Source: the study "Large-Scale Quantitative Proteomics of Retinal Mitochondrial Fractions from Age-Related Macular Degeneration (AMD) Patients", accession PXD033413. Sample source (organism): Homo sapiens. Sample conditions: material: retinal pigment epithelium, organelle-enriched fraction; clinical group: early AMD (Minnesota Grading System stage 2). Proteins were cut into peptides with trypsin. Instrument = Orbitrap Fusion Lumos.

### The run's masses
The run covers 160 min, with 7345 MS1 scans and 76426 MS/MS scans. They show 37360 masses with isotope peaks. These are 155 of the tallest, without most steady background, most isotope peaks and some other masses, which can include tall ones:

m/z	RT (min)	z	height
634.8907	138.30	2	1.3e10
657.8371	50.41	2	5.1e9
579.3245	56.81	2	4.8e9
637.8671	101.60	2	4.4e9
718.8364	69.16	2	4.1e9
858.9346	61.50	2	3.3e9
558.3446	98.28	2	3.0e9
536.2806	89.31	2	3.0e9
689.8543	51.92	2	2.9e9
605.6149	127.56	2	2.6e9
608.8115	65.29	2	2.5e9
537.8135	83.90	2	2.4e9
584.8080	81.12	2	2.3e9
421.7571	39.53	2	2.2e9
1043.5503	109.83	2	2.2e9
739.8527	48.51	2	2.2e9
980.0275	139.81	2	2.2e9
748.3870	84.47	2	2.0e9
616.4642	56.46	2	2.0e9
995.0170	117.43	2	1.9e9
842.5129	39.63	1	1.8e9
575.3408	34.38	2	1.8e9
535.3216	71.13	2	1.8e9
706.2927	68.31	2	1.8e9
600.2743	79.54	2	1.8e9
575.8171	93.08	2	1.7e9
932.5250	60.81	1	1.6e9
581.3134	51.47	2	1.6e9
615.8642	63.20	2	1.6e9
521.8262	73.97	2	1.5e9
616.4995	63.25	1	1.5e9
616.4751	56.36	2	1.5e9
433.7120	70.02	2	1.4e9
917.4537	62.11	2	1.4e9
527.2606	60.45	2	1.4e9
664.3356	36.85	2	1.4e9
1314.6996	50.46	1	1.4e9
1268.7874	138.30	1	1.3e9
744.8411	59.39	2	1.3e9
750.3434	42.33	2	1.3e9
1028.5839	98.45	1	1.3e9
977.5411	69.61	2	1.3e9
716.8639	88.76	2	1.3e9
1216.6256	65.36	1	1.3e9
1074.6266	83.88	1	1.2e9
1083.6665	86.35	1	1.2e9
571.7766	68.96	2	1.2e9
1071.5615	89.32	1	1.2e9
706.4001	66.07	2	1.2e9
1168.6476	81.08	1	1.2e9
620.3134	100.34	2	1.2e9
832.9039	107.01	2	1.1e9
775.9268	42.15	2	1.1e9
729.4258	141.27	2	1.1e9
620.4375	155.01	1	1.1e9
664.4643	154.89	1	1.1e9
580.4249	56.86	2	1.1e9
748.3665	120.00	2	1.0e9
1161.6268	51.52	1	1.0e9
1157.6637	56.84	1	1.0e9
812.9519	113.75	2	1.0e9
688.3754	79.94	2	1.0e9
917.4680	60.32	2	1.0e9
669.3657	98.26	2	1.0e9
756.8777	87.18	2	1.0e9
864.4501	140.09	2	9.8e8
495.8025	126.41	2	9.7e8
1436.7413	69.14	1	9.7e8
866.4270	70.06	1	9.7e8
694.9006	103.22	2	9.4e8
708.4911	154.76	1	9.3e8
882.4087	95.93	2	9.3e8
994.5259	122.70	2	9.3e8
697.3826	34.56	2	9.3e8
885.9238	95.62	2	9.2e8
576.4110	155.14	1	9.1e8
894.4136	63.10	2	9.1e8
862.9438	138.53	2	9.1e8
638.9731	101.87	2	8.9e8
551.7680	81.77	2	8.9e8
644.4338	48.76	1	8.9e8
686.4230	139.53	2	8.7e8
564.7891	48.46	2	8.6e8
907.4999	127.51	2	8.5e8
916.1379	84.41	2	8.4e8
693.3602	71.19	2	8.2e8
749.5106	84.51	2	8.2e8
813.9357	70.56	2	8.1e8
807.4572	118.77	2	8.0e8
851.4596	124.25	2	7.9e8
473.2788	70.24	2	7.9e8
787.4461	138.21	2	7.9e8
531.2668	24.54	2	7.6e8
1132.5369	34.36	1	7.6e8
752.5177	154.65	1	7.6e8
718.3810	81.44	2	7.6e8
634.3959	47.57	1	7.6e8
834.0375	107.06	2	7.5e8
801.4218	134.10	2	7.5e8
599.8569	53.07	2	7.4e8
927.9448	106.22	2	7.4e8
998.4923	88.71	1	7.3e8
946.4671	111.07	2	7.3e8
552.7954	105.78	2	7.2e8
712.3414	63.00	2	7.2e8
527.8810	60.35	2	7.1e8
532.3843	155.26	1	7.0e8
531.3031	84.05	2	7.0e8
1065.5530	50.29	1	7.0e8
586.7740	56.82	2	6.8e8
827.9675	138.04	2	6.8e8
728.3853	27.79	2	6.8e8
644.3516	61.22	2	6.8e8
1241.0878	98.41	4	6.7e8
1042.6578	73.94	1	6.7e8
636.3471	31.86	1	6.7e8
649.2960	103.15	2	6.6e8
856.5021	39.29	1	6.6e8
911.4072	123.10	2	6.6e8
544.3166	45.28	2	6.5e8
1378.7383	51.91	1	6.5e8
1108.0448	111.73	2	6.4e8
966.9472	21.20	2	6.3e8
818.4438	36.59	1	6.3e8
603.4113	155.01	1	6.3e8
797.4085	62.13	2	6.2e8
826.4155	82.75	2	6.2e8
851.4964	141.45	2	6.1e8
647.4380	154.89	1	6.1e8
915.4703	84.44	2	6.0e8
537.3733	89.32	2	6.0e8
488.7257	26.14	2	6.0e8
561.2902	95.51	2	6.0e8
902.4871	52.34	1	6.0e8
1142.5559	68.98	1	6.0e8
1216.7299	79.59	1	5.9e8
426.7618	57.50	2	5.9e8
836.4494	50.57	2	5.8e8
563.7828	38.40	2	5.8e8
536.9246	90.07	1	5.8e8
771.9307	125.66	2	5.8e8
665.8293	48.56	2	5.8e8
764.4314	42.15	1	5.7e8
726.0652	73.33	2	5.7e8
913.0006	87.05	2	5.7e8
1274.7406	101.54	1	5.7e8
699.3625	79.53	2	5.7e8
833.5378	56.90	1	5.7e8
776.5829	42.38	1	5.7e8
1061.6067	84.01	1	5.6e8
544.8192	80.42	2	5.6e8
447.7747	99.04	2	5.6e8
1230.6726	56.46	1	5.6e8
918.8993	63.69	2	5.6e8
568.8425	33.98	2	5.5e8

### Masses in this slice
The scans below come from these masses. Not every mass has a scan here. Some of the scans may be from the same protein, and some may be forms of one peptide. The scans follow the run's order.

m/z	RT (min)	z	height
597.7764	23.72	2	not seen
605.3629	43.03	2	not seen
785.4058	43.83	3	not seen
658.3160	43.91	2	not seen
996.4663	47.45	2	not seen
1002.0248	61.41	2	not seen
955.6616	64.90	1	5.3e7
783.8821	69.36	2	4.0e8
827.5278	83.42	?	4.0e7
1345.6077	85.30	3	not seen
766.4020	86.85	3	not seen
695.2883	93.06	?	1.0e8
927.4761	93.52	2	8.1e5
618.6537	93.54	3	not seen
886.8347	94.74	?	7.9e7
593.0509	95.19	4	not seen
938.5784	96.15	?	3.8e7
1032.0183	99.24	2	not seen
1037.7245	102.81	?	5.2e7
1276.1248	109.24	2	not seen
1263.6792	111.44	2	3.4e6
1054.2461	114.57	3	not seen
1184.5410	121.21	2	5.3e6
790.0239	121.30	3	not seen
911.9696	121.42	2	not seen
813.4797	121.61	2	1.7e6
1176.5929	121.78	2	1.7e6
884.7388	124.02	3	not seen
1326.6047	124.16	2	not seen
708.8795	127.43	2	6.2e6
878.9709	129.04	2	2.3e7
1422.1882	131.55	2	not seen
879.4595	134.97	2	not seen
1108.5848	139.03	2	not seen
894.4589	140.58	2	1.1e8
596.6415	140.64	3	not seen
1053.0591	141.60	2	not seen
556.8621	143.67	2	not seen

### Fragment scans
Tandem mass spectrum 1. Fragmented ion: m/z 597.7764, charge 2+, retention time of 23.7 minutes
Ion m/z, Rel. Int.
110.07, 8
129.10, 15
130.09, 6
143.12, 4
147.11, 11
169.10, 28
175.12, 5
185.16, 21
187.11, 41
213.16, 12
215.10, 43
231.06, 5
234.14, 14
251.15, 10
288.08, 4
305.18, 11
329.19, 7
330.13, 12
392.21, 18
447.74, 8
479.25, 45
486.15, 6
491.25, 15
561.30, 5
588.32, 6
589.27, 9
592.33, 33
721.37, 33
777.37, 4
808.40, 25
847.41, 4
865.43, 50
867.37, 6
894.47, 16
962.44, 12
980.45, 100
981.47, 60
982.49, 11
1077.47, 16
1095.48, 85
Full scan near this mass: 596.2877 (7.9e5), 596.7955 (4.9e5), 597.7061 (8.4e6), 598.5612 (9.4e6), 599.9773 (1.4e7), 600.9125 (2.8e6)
Fragment assignments: {"147.11": "y1", "234.14": "y2", "305.18": "y3", "392.21": "y4", "479.25": "y5", "592.33": "y6", "721.37": "y7", "808.40": "y8", "865.43": "y9", "980.45": "y10", "1095.48": "y11", "215.10": "b2", "330.13": "b3", "129.10": "y1-H2O", "130.09": "y1-NH3", "847.41": "y9-H2O", "962.44": "y10-H2O", "1077.47": "y11-H2O", "187.11": "a2", "589.27": "parent-NH3(2+)", "231.06": "DD internal", "288.08": "DDG internal"}
Best candidate: VDDGSELSSASK (0.99)
Protein: Medium-wave-sensitive opsin 2 (OPN1MW2, P0DN77) (or a close relative)

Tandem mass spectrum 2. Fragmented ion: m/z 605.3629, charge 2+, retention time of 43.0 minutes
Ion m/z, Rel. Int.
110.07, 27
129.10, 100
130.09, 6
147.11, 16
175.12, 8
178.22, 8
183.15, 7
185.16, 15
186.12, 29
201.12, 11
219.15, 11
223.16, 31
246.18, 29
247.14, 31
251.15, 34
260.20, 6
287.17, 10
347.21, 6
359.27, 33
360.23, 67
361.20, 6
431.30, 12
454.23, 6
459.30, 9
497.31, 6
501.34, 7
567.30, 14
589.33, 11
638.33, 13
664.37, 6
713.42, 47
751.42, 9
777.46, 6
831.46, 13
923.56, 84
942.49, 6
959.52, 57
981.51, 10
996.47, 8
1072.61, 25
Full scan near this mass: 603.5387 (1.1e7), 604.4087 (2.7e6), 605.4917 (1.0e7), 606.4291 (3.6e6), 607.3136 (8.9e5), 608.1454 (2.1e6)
Fragment assignments: {"147.11": "y1", "260.20": "y2", "501.34": "y4", "713.42": "y6", "923.56": "y8", "287.17": "b3", "497.31": "b5", "129.10": "y1-H2O", "130.09": "y1-NH3", "454.23": "IPDQ internal", "664.37": "PIPDQL internal"}
Best candidate: TGKPIPDQLLK (0.99)
Protein: 3-hydroxyanthranilate 3,4-dioxygenase (HAAO, P46952)

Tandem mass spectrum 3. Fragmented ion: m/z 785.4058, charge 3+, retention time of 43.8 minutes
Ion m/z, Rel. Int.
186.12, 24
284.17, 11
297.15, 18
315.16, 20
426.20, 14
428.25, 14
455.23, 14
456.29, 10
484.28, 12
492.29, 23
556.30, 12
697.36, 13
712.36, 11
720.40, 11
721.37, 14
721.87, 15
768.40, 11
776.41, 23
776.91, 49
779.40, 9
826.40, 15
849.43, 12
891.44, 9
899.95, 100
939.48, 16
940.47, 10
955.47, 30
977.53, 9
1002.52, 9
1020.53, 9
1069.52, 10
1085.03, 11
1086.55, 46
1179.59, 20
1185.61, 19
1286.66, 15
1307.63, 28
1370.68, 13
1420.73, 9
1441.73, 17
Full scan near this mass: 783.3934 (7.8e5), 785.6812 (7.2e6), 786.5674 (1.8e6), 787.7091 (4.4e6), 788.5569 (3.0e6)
Fragment assignments: {"492.29": "y4", "720.40": "y6", "849.43": "y7", "977.53": "y8", "1179.59": "y10", "1307.63": "y11", "1420.73": "y12", "779.40": "y13(2+)", "899.95": "y16(2+)", "1020.53": "y18(2+)", "1085.03": "y19(2+)", "186.12": "b2", "315.16": "b3", "428.25": "b4", "556.30": "b5", "891.44": "y16-NH3(2+)", "955.47": "y17-NH3(2+)", "297.15": "b3-H2O"}
Best candidate: GKELQPGSHIQSDKEIDAFVR (0.99)
Protein: Choline dehydrogenase, mitochondrial (CHDH, Q8NE62)

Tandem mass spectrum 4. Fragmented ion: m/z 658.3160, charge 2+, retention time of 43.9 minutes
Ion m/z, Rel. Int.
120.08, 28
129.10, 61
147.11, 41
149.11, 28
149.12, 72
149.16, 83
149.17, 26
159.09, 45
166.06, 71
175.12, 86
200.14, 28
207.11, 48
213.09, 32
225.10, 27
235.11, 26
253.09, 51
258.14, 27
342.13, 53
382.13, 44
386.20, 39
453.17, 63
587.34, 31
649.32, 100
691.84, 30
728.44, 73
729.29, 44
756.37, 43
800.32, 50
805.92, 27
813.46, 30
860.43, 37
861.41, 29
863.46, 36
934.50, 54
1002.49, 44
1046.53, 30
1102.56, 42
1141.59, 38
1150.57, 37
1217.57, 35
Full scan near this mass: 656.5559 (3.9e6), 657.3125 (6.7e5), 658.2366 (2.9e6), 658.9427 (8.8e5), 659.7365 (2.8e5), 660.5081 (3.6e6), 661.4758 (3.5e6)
Fragment assignments: {"147.11": "y1", "587.34": "y5", "863.46": "y7", "934.50": "y8", "1150.57": "y10", "166.06": "b1", "253.09": "b2", "382.13": "b3", "453.17": "b4", "729.29": "b6", "800.32": "b7", "129.10": "y1-H2O", "258.14": "y2-NH3", "386.20": "y3-NH3", "1046.53": "y9-NH3", "225.10": "a2", "649.32": "parent-H2O(2+)", "120.08": "Imm-F"}
Best candidate: (fo)-HSEAFEALQQK (0.90)
Protein: Cytoskeleton-associated protein 4 (CKAP4, Q07065)

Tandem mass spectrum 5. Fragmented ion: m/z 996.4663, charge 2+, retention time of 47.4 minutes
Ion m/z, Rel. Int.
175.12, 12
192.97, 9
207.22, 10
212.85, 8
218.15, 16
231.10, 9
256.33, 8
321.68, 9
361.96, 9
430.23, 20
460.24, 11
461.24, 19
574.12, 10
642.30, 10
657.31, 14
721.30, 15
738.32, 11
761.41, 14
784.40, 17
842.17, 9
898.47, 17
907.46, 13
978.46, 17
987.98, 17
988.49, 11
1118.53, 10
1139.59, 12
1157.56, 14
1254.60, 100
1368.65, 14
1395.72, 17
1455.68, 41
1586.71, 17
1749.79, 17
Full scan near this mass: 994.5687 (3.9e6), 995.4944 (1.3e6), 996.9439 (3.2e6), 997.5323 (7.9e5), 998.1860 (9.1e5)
Fragment assignments: {"175.12": "y1", "907.46": "y7", "1157.56": "y9", "1254.60": "y10", "1368.65": "y11", "1455.68": "y12", "1586.71": "y13", "1749.79": "y14", "738.32": "b6", "721.30": "b6-NH3"}
Best candidate: KNYMSNPSYNYEIVNR (0.99)
Protein: Cytoplasmic dynein 1 heavy chain 1 (DYNC1H1, Q14204)

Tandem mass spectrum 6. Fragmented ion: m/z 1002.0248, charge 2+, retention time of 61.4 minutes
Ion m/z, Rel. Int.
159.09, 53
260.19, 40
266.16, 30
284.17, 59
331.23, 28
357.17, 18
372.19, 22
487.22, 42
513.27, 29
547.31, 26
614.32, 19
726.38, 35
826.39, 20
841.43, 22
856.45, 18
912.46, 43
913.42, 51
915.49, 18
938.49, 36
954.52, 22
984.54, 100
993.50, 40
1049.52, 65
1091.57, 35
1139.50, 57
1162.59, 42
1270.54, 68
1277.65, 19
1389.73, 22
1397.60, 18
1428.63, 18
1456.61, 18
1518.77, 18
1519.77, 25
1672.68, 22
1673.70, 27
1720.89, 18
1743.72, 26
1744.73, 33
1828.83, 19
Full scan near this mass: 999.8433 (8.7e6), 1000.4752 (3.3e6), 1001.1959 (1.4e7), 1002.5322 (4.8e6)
Fragment assignments: {"284.17": "y2", "513.27": "y4", "726.38": "y6", "912.46": "y7", "1049.52": "y8", "1162.59": "y9", "1389.73": "y11", "1518.77": "y12", "372.19": "b3", "614.32": "b5", "841.43": "b7", "954.52": "b8", "1091.57": "b9", "1277.65": "b10", "266.16": "y2-H2O", "993.50": "parent-NH3(2+)", "357.17": "QDI internal", "159.09": "Imm-W", "1519.77": "y12 13C"}
Best candidate: KQDIENILHWNVTQHK (0.99)
Protein: Cytoplasmic aconitate hydratase (ACO1, P21399)

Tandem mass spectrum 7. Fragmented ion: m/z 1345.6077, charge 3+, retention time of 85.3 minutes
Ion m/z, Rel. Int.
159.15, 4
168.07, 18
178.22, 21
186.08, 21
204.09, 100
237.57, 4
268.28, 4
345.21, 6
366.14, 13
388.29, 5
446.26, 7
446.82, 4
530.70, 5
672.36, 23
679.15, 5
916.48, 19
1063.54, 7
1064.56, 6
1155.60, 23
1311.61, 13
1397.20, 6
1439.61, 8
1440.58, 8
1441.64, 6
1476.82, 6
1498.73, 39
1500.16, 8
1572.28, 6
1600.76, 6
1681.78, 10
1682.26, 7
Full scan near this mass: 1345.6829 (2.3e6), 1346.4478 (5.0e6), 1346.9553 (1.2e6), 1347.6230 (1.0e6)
Fragment assignments: {"345.21": "y3", "446.26": "y4", "672.36": "y6", "916.48": "y8", "1063.54": "y9", "168.07": "oxonium HexNAc-2H2O", "186.08": "oxonium HexNAc-H2O", "204.09": "oxonium HexNAc", "366.14": "oxonium HexHexNAc", "1397.20": "Y0(2+)", "1498.73": "Y1(2+)"}
Best candidate: VFKPPSSTEALNDSQEFPFPETPTK with an N-glycan of about 1241 Da, composition not settled (0.90)
Protein: Membralin (TMEM259, Q4ZIN3)

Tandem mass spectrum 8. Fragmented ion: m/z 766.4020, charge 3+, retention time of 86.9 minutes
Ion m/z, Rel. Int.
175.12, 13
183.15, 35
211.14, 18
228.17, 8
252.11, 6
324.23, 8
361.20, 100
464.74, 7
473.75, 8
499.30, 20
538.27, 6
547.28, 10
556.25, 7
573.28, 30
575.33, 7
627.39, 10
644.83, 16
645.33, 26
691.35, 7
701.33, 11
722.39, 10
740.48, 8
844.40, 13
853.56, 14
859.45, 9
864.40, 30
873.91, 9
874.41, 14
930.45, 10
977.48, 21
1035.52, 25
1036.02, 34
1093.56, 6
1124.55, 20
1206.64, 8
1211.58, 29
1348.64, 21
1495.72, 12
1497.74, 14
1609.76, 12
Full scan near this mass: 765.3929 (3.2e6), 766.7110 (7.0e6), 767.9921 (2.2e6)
Fragment assignments: {"175.12": "y1", "361.20": "y2", "573.28": "y4", "701.33": "y5", "864.40": "y6", "977.48": "y7", "1124.55": "y8", "1211.58": "y9", "1348.64": "y10", "1495.72": "y11", "1609.76": "y12", "873.91": "y13(2+)", "930.45": "y14(2+)", "1035.52": "y16(2+)", "228.17": "b2", "556.25": "y4-NH3", "211.14": "b2-NH3", "252.11": "HN internal", "324.23": "PLL internal", "575.33": "PLLHN internal", "722.39": "PLLHNF internal", "874.41": "y13(2+) 13C", "1036.02": "y16(2+) 13C"}
Best candidate: KVPLLHNFHSFLYQPDWR (0.99)
Protein: Squalene synthase (FDFT1, P37268)

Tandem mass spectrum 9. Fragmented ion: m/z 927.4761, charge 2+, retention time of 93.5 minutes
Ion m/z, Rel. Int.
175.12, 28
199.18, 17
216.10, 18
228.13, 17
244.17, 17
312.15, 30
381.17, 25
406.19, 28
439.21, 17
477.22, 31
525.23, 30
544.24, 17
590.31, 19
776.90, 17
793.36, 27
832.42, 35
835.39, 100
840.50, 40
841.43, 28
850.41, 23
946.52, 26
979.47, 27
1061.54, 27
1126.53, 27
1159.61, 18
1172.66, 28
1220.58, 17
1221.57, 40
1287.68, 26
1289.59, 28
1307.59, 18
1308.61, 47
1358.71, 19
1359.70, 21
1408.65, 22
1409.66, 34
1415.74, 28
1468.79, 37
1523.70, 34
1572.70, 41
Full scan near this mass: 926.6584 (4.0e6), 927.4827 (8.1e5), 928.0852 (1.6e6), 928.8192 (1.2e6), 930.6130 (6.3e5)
Fragment assignments: {"175.12": "y1", "1172.66": "y10", "1287.68": "y11", "1415.74": "y12", "776.90": "y13(2+)", "439.21": "b4"}
Best candidate: GMLHQDHITFAMLLAR (0.90)
Protein: Cytoplasmic dynein 1 heavy chain 1 (DYNC1H1, Q14204)

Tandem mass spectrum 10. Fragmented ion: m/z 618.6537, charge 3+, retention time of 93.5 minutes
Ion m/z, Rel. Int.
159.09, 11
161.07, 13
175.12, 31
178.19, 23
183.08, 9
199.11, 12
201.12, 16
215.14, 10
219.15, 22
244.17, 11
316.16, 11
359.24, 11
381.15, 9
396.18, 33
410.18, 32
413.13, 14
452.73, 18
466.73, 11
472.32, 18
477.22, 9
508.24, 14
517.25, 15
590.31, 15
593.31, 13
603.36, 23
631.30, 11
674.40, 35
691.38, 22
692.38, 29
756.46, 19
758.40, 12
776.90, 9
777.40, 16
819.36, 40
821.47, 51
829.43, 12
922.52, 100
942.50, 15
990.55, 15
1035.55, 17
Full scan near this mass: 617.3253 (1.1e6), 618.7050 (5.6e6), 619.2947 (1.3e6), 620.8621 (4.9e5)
Fragment assignments: {"175.12": "y1", "359.24": "y3", "472.32": "y4", "603.36": "y5", "674.40": "y6", "821.47": "y7", "922.52": "y8", "776.90": "y13(2+)", "819.36": "b7", "410.18": "b7(2+)", "466.73": "b8(2+)", "517.25": "b9(2+)", "508.24": "b9-H2O(2+)", "161.07": "a2", "215.14": "IT internal", "381.15": "HQD internal", "777.40": "y13(2+) 13C"}
Best candidate: GMLHQDHITFAMLLAR (0.99)
Protein: Cytoplasmic dynein 1 heavy chain 1 (DYNC1H1, Q14204)

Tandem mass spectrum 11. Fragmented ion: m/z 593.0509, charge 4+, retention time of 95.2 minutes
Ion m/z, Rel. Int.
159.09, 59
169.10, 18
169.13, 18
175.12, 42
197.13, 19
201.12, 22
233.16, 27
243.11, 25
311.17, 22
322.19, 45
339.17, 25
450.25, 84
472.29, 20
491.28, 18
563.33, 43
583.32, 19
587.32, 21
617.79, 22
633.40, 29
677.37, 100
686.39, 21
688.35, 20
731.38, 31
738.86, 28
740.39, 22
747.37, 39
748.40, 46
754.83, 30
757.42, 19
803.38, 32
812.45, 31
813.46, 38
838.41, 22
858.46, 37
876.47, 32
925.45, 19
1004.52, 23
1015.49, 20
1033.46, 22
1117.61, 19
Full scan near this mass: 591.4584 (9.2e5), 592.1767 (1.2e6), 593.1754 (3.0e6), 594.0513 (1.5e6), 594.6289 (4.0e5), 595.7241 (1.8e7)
Fragment assignments: {"175.12": "y1", "322.19": "y2", "450.25": "y3", "563.33": "y4", "677.37": "y5", "748.40": "y6", "876.47": "y7", "1004.52": "y8", "1117.61": "y9", "243.11": "b2", "747.37": "b12(2+)", "731.38": "y6-NH3", "925.45": "y15-NH3(2+)", "339.17": "b3-NH3", "617.79": "b10-H2O(2+)", "738.86": "b12-NH3(2+)", "838.41": "b14-NH3(2+)", "1015.49": "b17-H2O(2+)", "159.09": "Imm-W"}
Best candidate: QNLFTTWSHHLQQANIQFR (0.99)
Protein: Cytoplasmic dynein 1 heavy chain 1 (DYNC1H1, Q14204)

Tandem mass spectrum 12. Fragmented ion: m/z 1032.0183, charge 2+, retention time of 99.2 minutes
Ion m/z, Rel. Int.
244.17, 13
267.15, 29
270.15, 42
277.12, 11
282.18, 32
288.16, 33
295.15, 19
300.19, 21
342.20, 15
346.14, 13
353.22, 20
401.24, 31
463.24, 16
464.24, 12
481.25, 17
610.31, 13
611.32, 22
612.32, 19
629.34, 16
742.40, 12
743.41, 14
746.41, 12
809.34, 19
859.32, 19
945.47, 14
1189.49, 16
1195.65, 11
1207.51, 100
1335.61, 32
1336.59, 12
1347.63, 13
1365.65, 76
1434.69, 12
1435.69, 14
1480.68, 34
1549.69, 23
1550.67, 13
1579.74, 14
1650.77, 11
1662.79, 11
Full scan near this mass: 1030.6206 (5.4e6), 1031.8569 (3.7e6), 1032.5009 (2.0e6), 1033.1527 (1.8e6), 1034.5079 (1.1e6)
Fragment assignments: {"746.41": "y8", "1365.65": "y14", "1480.68": "y15", "1579.74": "y16", "1650.77": "y17", "300.19": "b3", "1347.63": "y14-H2O", "282.18": "b3-H2O"}
Best candidate: LSVLAVDPSSC(cam)TSGGSLLGDK (0.90)
Protein: Methylmalonic aciduria type A protein, mitochondrial (MMAA, Q8IVH4)
Probable second peptide in the scan: SSILLDVKPWDDETDMAK, charge 2, m/z 1032.00; its peaks: b3 288.16, b4 401.24, y7 809.34, y10 1207.51, y13 1549.69

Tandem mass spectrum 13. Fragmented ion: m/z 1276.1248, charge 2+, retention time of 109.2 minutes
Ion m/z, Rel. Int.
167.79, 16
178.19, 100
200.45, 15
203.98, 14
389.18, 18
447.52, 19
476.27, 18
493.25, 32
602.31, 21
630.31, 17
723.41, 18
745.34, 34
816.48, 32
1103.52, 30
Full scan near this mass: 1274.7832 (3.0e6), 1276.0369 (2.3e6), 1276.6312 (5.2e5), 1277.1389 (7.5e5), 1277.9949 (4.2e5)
Fragment assignments: {"476.27": "y4", "816.48": "y7", "493.25": "b4", "630.31": "b5", "745.34": "b6", "602.31": "a5"}
Best candidate: NLQHHDYSTYTFLDLNLELSK (0.90)
Protein: Isoform 2 of NADH dehydrogenase [ubiquinone] flavoprotein 3, mitochondrial (NDUFV3, P56181-2) (or a close relative)

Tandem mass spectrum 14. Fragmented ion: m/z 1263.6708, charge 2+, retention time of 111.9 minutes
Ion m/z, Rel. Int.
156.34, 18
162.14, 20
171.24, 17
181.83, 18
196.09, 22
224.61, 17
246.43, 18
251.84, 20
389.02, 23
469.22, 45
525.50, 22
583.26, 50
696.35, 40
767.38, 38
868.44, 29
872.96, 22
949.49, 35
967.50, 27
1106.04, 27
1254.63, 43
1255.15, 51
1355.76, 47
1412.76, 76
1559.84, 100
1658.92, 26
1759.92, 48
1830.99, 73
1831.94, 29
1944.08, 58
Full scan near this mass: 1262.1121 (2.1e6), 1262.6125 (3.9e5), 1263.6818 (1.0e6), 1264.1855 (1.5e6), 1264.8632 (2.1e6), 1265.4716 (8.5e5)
Fragment assignments: {"1355.76": "y12", "1412.76": "y13", "1559.84": "y14", "1658.92": "y15", "1830.99": "y17", "1944.08": "y18", "469.22": "b4", "583.26": "b5", "696.35": "b6", "767.38": "b7", "868.44": "b8", "967.50": "b9", "949.49": "b9-H2O", "1255.15": "parent-NH3(2+)"}
Best candidate: MSLHNLATVFGPTLLRPSEVESK (0.90)
Protein: Active breakpoint cluster region-related protein (ABR, Q12979)

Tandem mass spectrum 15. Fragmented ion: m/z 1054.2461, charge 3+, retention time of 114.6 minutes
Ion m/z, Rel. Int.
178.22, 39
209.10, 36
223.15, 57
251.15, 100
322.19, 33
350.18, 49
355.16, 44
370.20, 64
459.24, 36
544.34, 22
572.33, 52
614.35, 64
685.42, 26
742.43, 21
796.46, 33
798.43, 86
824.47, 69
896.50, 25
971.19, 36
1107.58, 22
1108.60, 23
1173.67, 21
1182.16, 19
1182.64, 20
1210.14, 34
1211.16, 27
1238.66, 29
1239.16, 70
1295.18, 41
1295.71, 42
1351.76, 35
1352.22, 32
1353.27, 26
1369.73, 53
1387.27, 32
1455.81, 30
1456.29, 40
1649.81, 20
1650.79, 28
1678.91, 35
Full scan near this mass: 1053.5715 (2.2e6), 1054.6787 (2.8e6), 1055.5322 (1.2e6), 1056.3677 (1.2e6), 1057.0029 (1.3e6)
Fragment assignments: {"614.35": "y5", "798.43": "y7", "1369.73": "y13", "1210.14": "y22(2+)", "1238.66": "y23(2+)", "1295.18": "y24(2+)", "1351.76": "y25(2+)", "1387.27": "y26(2+)", "1455.81": "y27(2+)", "251.15": "b2", "459.24": "b4", "572.33": "b5", "685.42": "b6", "742.43": "b7", "896.50": "b16(2+)", "1182.16": "b22(2+)", "1295.71": "y12-NH3", "370.20": "b3-H2O", "223.15": "a2", "544.34": "a5", "209.10": "HA internal", "322.19": "LHA internal", "355.16": "PEQ internal", "1239.16": "y23(2+) 13C"}
Best candidate: HLHAILGPMLLNRPLDGVTNSLPSPEQLK (0.90)
Protein: 1-phosphatidylinositol 4,5-bisphosphate phosphodiesterase delta-1 (PLCD1, P51178)

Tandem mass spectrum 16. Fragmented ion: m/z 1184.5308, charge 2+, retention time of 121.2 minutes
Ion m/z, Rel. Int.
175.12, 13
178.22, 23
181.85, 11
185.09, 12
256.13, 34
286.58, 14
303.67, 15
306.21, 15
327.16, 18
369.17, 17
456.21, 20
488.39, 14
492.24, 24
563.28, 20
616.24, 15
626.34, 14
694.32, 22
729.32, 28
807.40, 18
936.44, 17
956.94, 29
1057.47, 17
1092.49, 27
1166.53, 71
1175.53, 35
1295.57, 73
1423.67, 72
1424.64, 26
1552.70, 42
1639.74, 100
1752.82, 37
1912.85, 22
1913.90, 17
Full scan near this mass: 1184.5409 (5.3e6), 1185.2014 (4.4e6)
Fragment assignments: {"175.12": "y1", "492.24": "y3", "563.28": "y4", "694.32": "y5", "807.40": "y6", "936.44": "y7", "1166.53": "y9", "1295.57": "y10", "1423.67": "y11", "1552.70": "y12", "1639.74": "y13", "1752.82": "y14", "1912.85": "y15", "956.94": "y15(2+)", "1092.49": "y18(2+)", "185.09": "b2", "256.13": "b3", "327.16": "b4", "456.21": "b5", "616.24": "b6", "729.32": "b7", "1175.53": "parent-H2O(2+)"}
Best candidate: SPAAEC(cam)LSEKETEELMAWMR (0.99)
Protein: Heat shock protein 75 kDa, mitochondrial (TRAP1, Q12931)

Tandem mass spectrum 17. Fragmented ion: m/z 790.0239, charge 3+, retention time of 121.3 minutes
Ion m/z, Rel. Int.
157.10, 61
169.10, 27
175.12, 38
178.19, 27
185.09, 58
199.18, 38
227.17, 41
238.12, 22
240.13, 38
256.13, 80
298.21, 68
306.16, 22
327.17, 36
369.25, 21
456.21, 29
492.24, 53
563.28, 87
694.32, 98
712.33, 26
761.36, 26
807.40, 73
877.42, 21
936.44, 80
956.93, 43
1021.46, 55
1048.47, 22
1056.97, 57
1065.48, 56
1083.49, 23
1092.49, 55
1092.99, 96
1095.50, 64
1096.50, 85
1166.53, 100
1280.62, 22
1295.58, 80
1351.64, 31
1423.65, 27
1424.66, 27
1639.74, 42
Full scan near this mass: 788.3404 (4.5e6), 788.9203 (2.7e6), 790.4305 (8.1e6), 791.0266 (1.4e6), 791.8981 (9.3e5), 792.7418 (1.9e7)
Same neutral mass as scan 16, in a different charge state and at about the same time. Shared peaks include scan 16's y5, y6, y7, y9, y10, y13, y15(2+) and y18(2+).
Fragment assignments: {"175.12": "y1", "306.16": "y2", "492.24": "y3", "563.28": "y4", "694.32": "y5", "807.40": "y6", "936.44": "y7", "1065.48": "y8", "1166.53": "y9", "1295.58": "y10", "712.33": "y11(2+)", "1639.74": "y13", "956.93": "y15(2+)", "1021.46": "y16(2+)", "1056.97": "y17(2+)", "1092.49": "y18(2+)", "185.09": "b2", "256.13": "b3", "327.17": "b4", "456.21": "b5", "1048.47": "y8-NH3", "1083.49": "y18-H2O(2+)", "238.12": "b3-H2O", "157.10": "a2", "169.10": "PA internal", "240.13": "PAA internal", "1092.99": "y18(2+) 13C"}
Best candidate: SPAAEC(cam)LSEKETEELMAWMR (0.99)
Protein: Heat shock protein 75 kDa, mitochondrial (TRAP1, Q12931)

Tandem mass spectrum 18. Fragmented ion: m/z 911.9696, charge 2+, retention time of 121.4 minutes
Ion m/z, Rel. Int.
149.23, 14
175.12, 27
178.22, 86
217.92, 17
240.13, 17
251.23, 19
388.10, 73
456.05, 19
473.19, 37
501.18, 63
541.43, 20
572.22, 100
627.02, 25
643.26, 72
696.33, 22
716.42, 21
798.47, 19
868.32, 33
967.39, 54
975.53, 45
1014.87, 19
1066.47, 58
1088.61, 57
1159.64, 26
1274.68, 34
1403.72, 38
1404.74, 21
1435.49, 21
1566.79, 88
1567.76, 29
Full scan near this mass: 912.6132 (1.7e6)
Fragment assignments: {"175.12": "y1", "716.42": "y6", "975.53": "y8", "1088.61": "y9", "1159.64": "y10", "1274.68": "y11", "1403.72": "y12", "1566.79": "y13", "240.13": "b2-NH3"}
Best candidate: KQYEDALMQLESVLR (0.99)
Protein: Cytochrome P450 20A1 (CYP20A1, Q6UW02)

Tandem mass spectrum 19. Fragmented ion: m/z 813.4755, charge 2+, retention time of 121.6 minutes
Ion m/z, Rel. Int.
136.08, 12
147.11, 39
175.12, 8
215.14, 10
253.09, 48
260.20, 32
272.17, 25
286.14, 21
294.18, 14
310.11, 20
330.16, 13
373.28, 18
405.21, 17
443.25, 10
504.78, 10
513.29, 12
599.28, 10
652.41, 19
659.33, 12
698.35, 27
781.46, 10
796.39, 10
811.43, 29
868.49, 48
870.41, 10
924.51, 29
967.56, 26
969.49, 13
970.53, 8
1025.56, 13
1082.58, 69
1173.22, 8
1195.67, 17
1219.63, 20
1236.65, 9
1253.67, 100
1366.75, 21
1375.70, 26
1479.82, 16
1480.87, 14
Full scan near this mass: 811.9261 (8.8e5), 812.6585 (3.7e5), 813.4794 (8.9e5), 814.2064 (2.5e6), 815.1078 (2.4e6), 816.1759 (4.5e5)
Fragment assignments: {"147.11": "y1", "260.20": "y2", "373.28": "y3", "599.28": "b5", "698.35": "b6", "811.43": "b7", "924.51": "b8", "1025.56": "b9", "513.29": "b9(2+)", "1253.67": "b11", "1366.75": "b12", "1236.65": "b11-NH3", "215.14": "LT internal", "330.16": "TLD internal", "443.25": "LTLD internal"}
Best candidate: RESPEVLLTLDILK (0.99)
Protein: Cytoplasmic dynein 1 heavy chain 1 (DYNC1H1, Q14204)
Probable second peptide in the scan: IGDFIDVSEGPLIPR, charge 2, m/z 814.44; its peaks: y1 175.12, y2 272.17, b3 286.14, y6 652.41, y7 781.46, y8 868.49, y9 967.56, y10 1082.58, y11 1195.67

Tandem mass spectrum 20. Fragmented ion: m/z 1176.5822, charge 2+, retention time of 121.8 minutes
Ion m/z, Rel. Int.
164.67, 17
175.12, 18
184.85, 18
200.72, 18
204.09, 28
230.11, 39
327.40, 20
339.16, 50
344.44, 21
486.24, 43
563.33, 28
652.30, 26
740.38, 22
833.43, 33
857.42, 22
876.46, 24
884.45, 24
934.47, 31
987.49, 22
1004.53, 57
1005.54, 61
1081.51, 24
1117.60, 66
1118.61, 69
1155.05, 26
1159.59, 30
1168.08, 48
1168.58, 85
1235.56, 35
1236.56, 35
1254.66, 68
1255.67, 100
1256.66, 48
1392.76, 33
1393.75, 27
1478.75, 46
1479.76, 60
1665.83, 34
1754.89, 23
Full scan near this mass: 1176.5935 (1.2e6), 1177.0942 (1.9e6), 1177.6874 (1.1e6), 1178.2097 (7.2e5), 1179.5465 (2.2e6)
Relative to scan 11, this peptide measures about 17.02 Da lighter. The peaks in common include that scan's y1, y4, y7, y8 and y9.
Fragment assignments: {"175.12": "y1", "563.33": "y4", "876.46": "y7", "1004.53": "y8", "1117.60": "y9", "1254.66": "y10", "1478.75": "y12", "339.16": "b3", "486.24": "b4", "1235.56": "b10", "987.49": "y8-NH3", "1168.08": "parent-NH3(2+)", "1005.54": "y8 13C", "1118.61": "y9 13C", "1168.58": "parent-NH3(2+) 13C", "1236.56": "b10 13C", "1479.76": "y12 13C"}
Best candidate: (pyro)-QNLFTTWSHHLQQANIQFR (0.99)
Protein: Cytoplasmic dynein 1 heavy chain 1 (DYNC1H1, Q14204)

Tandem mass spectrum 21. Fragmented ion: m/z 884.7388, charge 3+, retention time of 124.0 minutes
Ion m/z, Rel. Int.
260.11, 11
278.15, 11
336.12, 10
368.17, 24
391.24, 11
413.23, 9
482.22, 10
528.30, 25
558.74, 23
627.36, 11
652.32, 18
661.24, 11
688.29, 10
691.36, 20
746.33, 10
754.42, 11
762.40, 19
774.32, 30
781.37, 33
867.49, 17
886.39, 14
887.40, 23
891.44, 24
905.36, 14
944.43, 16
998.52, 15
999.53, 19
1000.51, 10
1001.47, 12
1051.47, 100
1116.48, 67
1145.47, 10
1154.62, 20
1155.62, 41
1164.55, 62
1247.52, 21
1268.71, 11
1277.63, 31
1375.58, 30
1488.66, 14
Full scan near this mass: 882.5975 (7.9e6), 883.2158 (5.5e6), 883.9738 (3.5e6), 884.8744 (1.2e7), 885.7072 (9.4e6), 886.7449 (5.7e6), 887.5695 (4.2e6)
Fragment assignments: {"278.15": "y2", "391.24": "y3", "528.30": "y4", "691.36": "y5", "762.40": "y6", "891.44": "y7", "1051.47": "y8", "1164.55": "y9", "1277.63": "y10", "368.17": "b3", "482.22": "b4", "652.32": "b6", "781.37": "b7", "944.43": "b8", "1116.48": "b10", "558.74": "b10(2+)", "1247.52": "b11", "1375.58": "b12", "688.29": "b12(2+)", "1488.66": "b13", "260.11": "MQ internal", "336.12": "YGD internal"}
Best candidate: MVHNGIEYGDMQLIC(cam)EAYHLMK (0.99)
Protein: 6-phosphogluconate dehydrogenase, decarboxylating (PGD, P52209)

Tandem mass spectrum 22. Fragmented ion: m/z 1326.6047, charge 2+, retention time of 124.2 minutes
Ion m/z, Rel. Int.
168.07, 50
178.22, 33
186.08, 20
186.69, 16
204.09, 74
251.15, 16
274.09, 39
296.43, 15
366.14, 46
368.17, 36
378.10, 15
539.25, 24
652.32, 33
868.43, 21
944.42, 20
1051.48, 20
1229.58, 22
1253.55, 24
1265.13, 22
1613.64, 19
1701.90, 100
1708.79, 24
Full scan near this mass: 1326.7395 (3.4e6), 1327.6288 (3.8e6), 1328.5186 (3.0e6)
Same neutral mass as scan 21, in a different charge state and at about the same time. The peaks in common include that scan's b3, b6, b8 and y8.
Fragment assignments: {"1051.48": "y8", "1708.79": "y14", "368.17": "b3", "652.32": "b6", "944.42": "b8", "1253.55": "b21(2+)"}
Best candidate: MVHNGIEYGDMQLIC(cam)EAYHLMK (0.90)
Protein: 6-phosphogluconate dehydrogenase, decarboxylating (PGD, P52209)

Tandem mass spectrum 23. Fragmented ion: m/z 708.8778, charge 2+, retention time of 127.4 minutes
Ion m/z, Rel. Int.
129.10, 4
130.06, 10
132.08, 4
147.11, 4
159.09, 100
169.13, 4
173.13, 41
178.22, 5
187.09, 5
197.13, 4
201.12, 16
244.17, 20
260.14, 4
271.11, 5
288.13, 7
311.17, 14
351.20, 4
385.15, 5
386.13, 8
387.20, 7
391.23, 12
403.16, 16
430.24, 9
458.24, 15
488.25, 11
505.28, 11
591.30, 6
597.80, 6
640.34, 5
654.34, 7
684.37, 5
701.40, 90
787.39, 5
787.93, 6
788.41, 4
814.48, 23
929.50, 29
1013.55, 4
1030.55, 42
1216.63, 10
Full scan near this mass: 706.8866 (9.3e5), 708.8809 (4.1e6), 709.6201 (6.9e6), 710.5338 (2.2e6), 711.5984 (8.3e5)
Fragment assignments: {"147.11": "y1", "244.17": "y2", "391.23": "y3", "505.28": "y4", "701.40": "y6", "351.20": "y6(2+)", "814.48": "y7", "929.50": "y8", "1030.55": "y9", "1216.63": "y10", "201.12": "b2", "387.20": "b3", "488.25": "b4", "129.10": "y1-H2O", "684.37": "y6-NH3", "173.13": "a2", "169.13": "PV-CO internal", "197.13": "PV internal", "260.14": "WT-CO internal", "288.13": "WT internal", "311.17": "PVN internal", "385.15": "WTD-H2O internal", "403.16": "WTD internal", "458.24": "PVNF internal", "159.09": "Imm-W"}
Best candidate: SLWTDIPVNFPK (0.99)
Protein: Galactocerebrosidase (GALC, P54803)

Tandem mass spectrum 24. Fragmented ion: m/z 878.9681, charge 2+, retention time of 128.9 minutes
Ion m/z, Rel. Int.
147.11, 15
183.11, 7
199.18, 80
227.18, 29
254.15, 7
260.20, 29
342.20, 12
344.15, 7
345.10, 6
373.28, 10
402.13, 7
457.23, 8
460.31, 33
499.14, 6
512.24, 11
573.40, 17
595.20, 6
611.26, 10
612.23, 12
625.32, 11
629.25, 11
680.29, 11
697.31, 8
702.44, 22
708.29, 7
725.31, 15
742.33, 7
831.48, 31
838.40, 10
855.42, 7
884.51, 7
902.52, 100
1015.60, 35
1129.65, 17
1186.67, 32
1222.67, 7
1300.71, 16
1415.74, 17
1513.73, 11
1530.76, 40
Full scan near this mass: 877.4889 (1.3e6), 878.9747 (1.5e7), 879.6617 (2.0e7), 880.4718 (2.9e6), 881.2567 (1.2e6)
Fragment assignments: {"147.11": "y1", "260.20": "y2", "373.28": "y3", "460.31": "y4", "573.40": "y5", "702.44": "y6", "831.48": "y7", "902.52": "y8", "1015.60": "y9", "1129.65": "y10", "1186.67": "y11", "1300.71": "y12", "1415.74": "y13", "1530.76": "y14", "227.18": "b2", "342.20": "b3", "457.23": "b4", "742.33": "b7", "855.42": "b8", "884.51": "y8-H2O", "1513.73": "y14-NH3", "611.26": "b6-NH3", "725.31": "b7-NH3", "838.40": "b8-NH3", "199.18": "a2", "344.15": "LDD internal", "345.10": "DDN internal", "402.13": "DDNG internal"}
Best candidate: LLDDNGNIAEELSILK (0.99)
Protein: Selenoprotein F (SELENOF, O60613)

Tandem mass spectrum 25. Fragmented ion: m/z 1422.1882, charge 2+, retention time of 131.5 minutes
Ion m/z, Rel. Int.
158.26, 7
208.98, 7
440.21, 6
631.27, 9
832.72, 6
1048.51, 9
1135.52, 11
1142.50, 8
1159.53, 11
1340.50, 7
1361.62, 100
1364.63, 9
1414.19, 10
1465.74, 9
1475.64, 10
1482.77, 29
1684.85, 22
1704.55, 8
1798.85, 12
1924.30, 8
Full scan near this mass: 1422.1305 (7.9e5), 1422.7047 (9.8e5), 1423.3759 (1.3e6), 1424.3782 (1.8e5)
Fragment assignments: {"1048.51": "y8", "1135.52": "y9", "1361.62": "y11", "1684.85": "y14", "631.27": "b6", "1159.53": "b11", "1482.77": "b14", "1142.50": "b11-NH3", "1465.74": "b14-NH3"}
Best candidate: DSENKGPAFVNPLIPESPEEEELFR (0.60)
Protein: Acyl-coenzyme A thioesterase 9, mitochondrial (ACOT9, Q9Y305), if the peptide is right

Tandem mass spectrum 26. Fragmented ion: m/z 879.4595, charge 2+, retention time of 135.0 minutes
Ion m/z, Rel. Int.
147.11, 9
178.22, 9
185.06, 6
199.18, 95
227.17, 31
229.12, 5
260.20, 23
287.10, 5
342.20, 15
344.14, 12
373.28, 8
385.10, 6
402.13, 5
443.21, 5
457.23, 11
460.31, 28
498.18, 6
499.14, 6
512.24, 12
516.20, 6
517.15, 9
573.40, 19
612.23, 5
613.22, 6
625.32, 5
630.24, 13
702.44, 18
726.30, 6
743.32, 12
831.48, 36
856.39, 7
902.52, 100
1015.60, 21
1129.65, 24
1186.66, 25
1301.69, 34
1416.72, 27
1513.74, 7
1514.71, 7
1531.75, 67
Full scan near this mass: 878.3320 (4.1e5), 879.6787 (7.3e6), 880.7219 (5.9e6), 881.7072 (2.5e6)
Against scan 24, the neutral mass is about 0.98 Da heavier. Shared peaks include that scan's y4, y5, y6, y7, y8, y9, y10 and y11. Shifted by that mass: that scan's b7 to 743.32, y12 to 1301.69, y13 to 1416.72, y14 to 1531.75.
Fragment assignments: {"147.11": "y1", "260.20": "y2", "373.28": "y3", "460.31": "y4", "573.40": "y5", "702.44": "y6", "831.48": "y7", "902.52": "y8", "1015.60": "y9", "1129.65": "y10", "1186.66": "y11", "1301.69": "y12", "1416.72": "y13", "1531.75": "y14", "227.17": "b2", "342.20": "b3", "457.23": "b4", "743.32": "b7", "1513.74": "y14-H2O", "1514.71": "y14-NH3", "726.30": "b7-NH3", "199.18": "a2", "229.12": "LD internal", "287.10": "N(deam)GN internal", "344.14": "LDD internal", "402.13": "DN(deam)GN internal", "443.21": "IAEE internal"}
Best candidate: LLDDN(deam)GNIAEELSILK (0.99)
Protein: Selenoprotein F (SELENOF, O60613)

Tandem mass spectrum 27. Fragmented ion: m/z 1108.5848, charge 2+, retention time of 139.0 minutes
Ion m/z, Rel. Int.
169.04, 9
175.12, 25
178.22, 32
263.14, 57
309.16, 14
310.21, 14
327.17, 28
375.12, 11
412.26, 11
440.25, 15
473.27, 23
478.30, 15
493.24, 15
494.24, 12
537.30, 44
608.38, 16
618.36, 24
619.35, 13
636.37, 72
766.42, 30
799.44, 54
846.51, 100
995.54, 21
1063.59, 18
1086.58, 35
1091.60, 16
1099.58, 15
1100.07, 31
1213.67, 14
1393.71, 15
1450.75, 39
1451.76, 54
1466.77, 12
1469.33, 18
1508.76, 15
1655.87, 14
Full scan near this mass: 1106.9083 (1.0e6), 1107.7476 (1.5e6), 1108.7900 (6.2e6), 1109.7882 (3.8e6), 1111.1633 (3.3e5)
Fragment assignments: {"175.12": "y1", "995.54": "y8", "1450.75": "y13", "766.42": "b7", "1508.76": "b15", "1655.87": "b16", "493.24": "b5-H2O", "1099.58": "parent-H2O(2+)", "1100.07": "parent-NH3(2+)", "1451.76": "y13 13C"}
Best candidate: (pyro)-QQLGTVRPGLGMTSVFIC(cam)LR (0.90)
Protein: All-trans-retinol 13,14-reductase (RETSAT, Q6NUM9)

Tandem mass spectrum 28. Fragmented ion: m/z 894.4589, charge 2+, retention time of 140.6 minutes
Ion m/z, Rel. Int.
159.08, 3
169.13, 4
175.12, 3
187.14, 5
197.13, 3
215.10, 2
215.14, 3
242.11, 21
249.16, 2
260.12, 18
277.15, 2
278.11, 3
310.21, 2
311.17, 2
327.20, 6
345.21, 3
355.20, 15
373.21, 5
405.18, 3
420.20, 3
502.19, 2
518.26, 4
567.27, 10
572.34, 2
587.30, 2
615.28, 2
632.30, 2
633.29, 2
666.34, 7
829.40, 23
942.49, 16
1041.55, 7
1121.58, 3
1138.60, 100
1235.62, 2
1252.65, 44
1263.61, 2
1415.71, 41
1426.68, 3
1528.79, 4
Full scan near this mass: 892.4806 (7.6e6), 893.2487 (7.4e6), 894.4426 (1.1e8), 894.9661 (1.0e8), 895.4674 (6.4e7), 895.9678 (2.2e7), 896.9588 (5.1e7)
Fragment assignments: {"175.12": "y1", "420.20": "y3", "567.27": "y4", "666.34": "y5", "829.40": "y6", "942.49": "y7", "1041.55": "y8", "1138.60": "y9", "1252.65": "y10", "1415.71": "y11", "1528.79": "y12", "159.08": "b2", "260.12": "b3", "373.21": "b4", "1121.58": "y9-NH3", "1235.62": "y10-NH3", "242.11": "b3-H2O", "355.20": "b4-H2O", "518.26": "b5-H2O", "632.30": "b6-H2O", "633.29": "b6-NH3", "345.21": "a4", "169.13": "PV-CO internal", "187.14": "TI-CO internal", "197.13": "PV internal", "215.14": "TI internal", "249.16": "IY-CO internal", "277.15": "IY internal", "278.11": "YN internal", "310.21": "PVI internal", "311.17": "NPV internal", "572.34": "PVIYV internal"}
Best candidate: SATIYNPVIYVFMNR (0.99)
Protein: Medium-wave-sensitive opsin 2 (OPN1MW2, P0DN77) (or a close relative)

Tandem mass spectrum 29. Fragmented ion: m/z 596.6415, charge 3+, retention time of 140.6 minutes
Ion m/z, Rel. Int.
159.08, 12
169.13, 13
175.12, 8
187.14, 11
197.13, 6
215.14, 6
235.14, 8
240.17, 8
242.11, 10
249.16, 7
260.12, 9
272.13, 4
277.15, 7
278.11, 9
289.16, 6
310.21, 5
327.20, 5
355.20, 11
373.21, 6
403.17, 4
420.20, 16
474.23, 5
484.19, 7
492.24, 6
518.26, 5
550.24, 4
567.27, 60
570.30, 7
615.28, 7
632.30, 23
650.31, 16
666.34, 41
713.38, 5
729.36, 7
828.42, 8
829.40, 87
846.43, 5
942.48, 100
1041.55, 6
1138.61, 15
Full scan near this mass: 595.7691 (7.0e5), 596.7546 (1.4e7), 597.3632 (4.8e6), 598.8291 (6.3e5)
The same neutral mass as scan 28, at another charge and at about the same time. The peaks in common include that scan's y1, y3, y4, y5, y6, y7, y8 and y9.
Fragment assignments: {"175.12": "y1", "289.16": "y2", "420.20": "y3", "567.27": "y4", "666.34": "y5", "829.40": "y6", "942.48": "y7", "1041.55": "y8", "1138.61": "y9", "159.08": "b2", "260.12": "b3", "373.21": "b4", "650.31": "b6", "846.43": "b8", "272.13": "y2-NH3", "403.17": "y3-NH3", "550.24": "y4-NH3", "242.11": "b3-H2O", "355.20": "b4-H2O", "518.26": "b5-H2O", "632.30": "b6-H2O", "729.36": "b7-H2O", "828.42": "b8-H2O", "169.13": "PV-CO internal", "187.14": "TI-CO internal", "197.13": "PV internal", "215.14": "TI internal", "249.16": "IY-CO internal", "277.15": "IY internal", "278.11": "YN internal", "310.21": "PVI internal", "474.23": "YNPV internal", "492.24": "TIYN internal"}
Best candidate: SATIYNPVIYVFMNR (0.99)
Protein: Medium-wave-sensitive opsin 2 (OPN1MW2, P0DN77) (or a close relative)

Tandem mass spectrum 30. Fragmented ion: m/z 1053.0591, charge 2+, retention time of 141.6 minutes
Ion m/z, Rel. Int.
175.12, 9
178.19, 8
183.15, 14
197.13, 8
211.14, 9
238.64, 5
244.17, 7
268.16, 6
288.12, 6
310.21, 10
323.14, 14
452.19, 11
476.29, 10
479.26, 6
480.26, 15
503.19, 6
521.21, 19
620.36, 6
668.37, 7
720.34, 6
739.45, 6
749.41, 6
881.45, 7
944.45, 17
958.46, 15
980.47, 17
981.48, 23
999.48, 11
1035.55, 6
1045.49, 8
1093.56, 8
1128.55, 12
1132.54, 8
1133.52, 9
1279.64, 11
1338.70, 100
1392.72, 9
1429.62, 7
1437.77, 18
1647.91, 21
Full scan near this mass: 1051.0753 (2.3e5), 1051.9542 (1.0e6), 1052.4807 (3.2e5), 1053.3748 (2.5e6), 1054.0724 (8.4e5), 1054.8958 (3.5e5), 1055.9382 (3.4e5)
Fragment assignments: {"958.46": "y8", "1128.55": "y10", "1338.70": "y12", "1437.77": "y13", "1647.91": "y15", "668.37": "b7", "288.12": "GET internal", "310.21": "PIV internal"}
Best candidate: GIGETPIVPLGISYIDDFAK (0.80) or GIGETPIVPLGLSYIDDFAK (0.10)
Mass alone cannot separate the I and L versions.
Protein: Solute carrier organic anion transporter family member 1B3 (SLCO1B3, Q9NPD5) (or a close relative)

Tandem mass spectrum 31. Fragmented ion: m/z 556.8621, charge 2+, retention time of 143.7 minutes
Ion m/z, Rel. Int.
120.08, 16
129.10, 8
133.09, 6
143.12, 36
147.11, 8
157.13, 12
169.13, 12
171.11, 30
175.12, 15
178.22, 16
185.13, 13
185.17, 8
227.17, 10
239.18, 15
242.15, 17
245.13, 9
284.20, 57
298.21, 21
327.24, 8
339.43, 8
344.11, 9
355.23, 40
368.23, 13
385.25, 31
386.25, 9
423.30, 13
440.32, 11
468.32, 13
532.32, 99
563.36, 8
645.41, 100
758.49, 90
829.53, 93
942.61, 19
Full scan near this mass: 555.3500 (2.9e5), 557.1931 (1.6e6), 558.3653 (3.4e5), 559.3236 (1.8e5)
Fragment assignments: {"175.12": "y1", "385.25": "y3", "532.32": "y4", "645.41": "y5", "758.49": "y6", "829.53": "y7", "942.61": "y8", "171.11": "b2", "284.20": "b3", "355.23": "b4", "468.32": "b5", "368.23": "y3-NH3", "143.12": "a2", "327.24": "a4", "440.32": "a5", "157.13": "LA-CO internal", "185.13": "LA internal", "227.17": "LL internal", "245.13": "FP internal", "298.21": "LLA internal", "120.08": "Imm-F"}
Best candidate: GLLALLFPLR (0.99)
Protein: Myotubularin-related protein 5 (SBF1, O95248)

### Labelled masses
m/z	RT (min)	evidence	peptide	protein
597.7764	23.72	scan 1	VDDGSELSSASK	OPN1MW2 (or a close relative)
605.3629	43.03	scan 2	TGKPIPDQLLK	HAAO
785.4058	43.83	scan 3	GKELQPGSHIQSDKEIDAFVR	CHDH
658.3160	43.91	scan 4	(fo)-HSEAFEALQQK	CKAP4
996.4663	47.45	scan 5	KNYMSNPSYNYEIVNR	DYNC1H1
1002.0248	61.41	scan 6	KQDIENILHWNVTQHK	ACO1
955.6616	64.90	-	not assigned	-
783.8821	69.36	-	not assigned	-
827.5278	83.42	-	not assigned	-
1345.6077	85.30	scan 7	VFKPPSSTEALNDSQEFPFPETPTK plus an N-glycan near 1241 Da; its composition is open	TMEM259
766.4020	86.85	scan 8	KVPLLHNFHSFLYQPDWR	FDFT1
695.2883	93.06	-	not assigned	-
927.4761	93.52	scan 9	GMLHQDHITFAMLLAR	DYNC1H1
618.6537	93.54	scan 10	GMLHQDHITFAMLLAR	DYNC1H1
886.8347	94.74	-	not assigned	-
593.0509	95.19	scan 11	QNLFTTWSHHLQQANIQFR	DYNC1H1
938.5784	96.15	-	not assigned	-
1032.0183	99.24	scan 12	LSVLAVDPSSC(cam)TSGGSLLGDK	MMAA
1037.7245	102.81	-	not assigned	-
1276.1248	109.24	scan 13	NLQHHDYSTYTFLDLNLELSK	NDUFV3 (or a close relative)
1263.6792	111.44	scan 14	MSLHNLATVFGPTLLRPSEVESK	ABR
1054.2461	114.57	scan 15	HLHAILGPMLLNRPLDGVTNSLPSPEQLK	PLCD1
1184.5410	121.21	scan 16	SPAAEC(cam)LSEKETEELMAWMR	TRAP1
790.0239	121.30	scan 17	SPAAEC(cam)LSEKETEELMAWMR	TRAP1
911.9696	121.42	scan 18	KQYEDALMQLESVLR	CYP20A1
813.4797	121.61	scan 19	RESPEVLLTLDILK	DYNC1H1
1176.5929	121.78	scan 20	(pyro)-QNLFTTWSHHLQQANIQFR	DYNC1H1
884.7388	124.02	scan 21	MVHNGIEYGDMQLIC(cam)EAYHLMK	PGD
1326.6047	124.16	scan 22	MVHNGIEYGDMQLIC(cam)EAYHLMK	PGD
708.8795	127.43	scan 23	SLWTDIPVNFPK	GALC
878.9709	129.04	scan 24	LLDDNGNIAEELSILK	SELENOF
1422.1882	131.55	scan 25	DSENKGPAFVNPLIPESPEEEELFR (uncertain)	ACOT9, if the peptide is right
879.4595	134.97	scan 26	LLDDN(deam)GNIAEELSILK	SELENOF
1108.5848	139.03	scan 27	(pyro)-QQLGTVRPGLGMTSVFIC(cam)LR	RETSAT
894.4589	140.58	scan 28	SATIYNPVIYVFMNR	OPN1MW2 (or a close relative)
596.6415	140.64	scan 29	SATIYNPVIYVFMNR	OPN1MW2 (or a close relative)
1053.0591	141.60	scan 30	GIGETPIVPLGISYIDDFAK (I or L uncertain)	SLCO1B3 (or a close relative)
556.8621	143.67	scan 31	GLLALLFPLR	SBF1

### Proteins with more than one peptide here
- Scans 1, 28 and 29: 2 peptides of Medium-wave-sensitive opsin 2 (OPN1MW2, P0DN77). These scans cover residues 313-327 and 341-352 of its 364 residues. Each could also come from a close relative.
- Scans 5, 9, 10, 11, 19 and 20: 4 peptides of Cytoplasmic dynein 1 heavy chain 1 (DYNC1H1, Q14204). These scans cover residues 292-305, 3369-3384, 3526-3544 and 3874-3889 of its 4646 residues.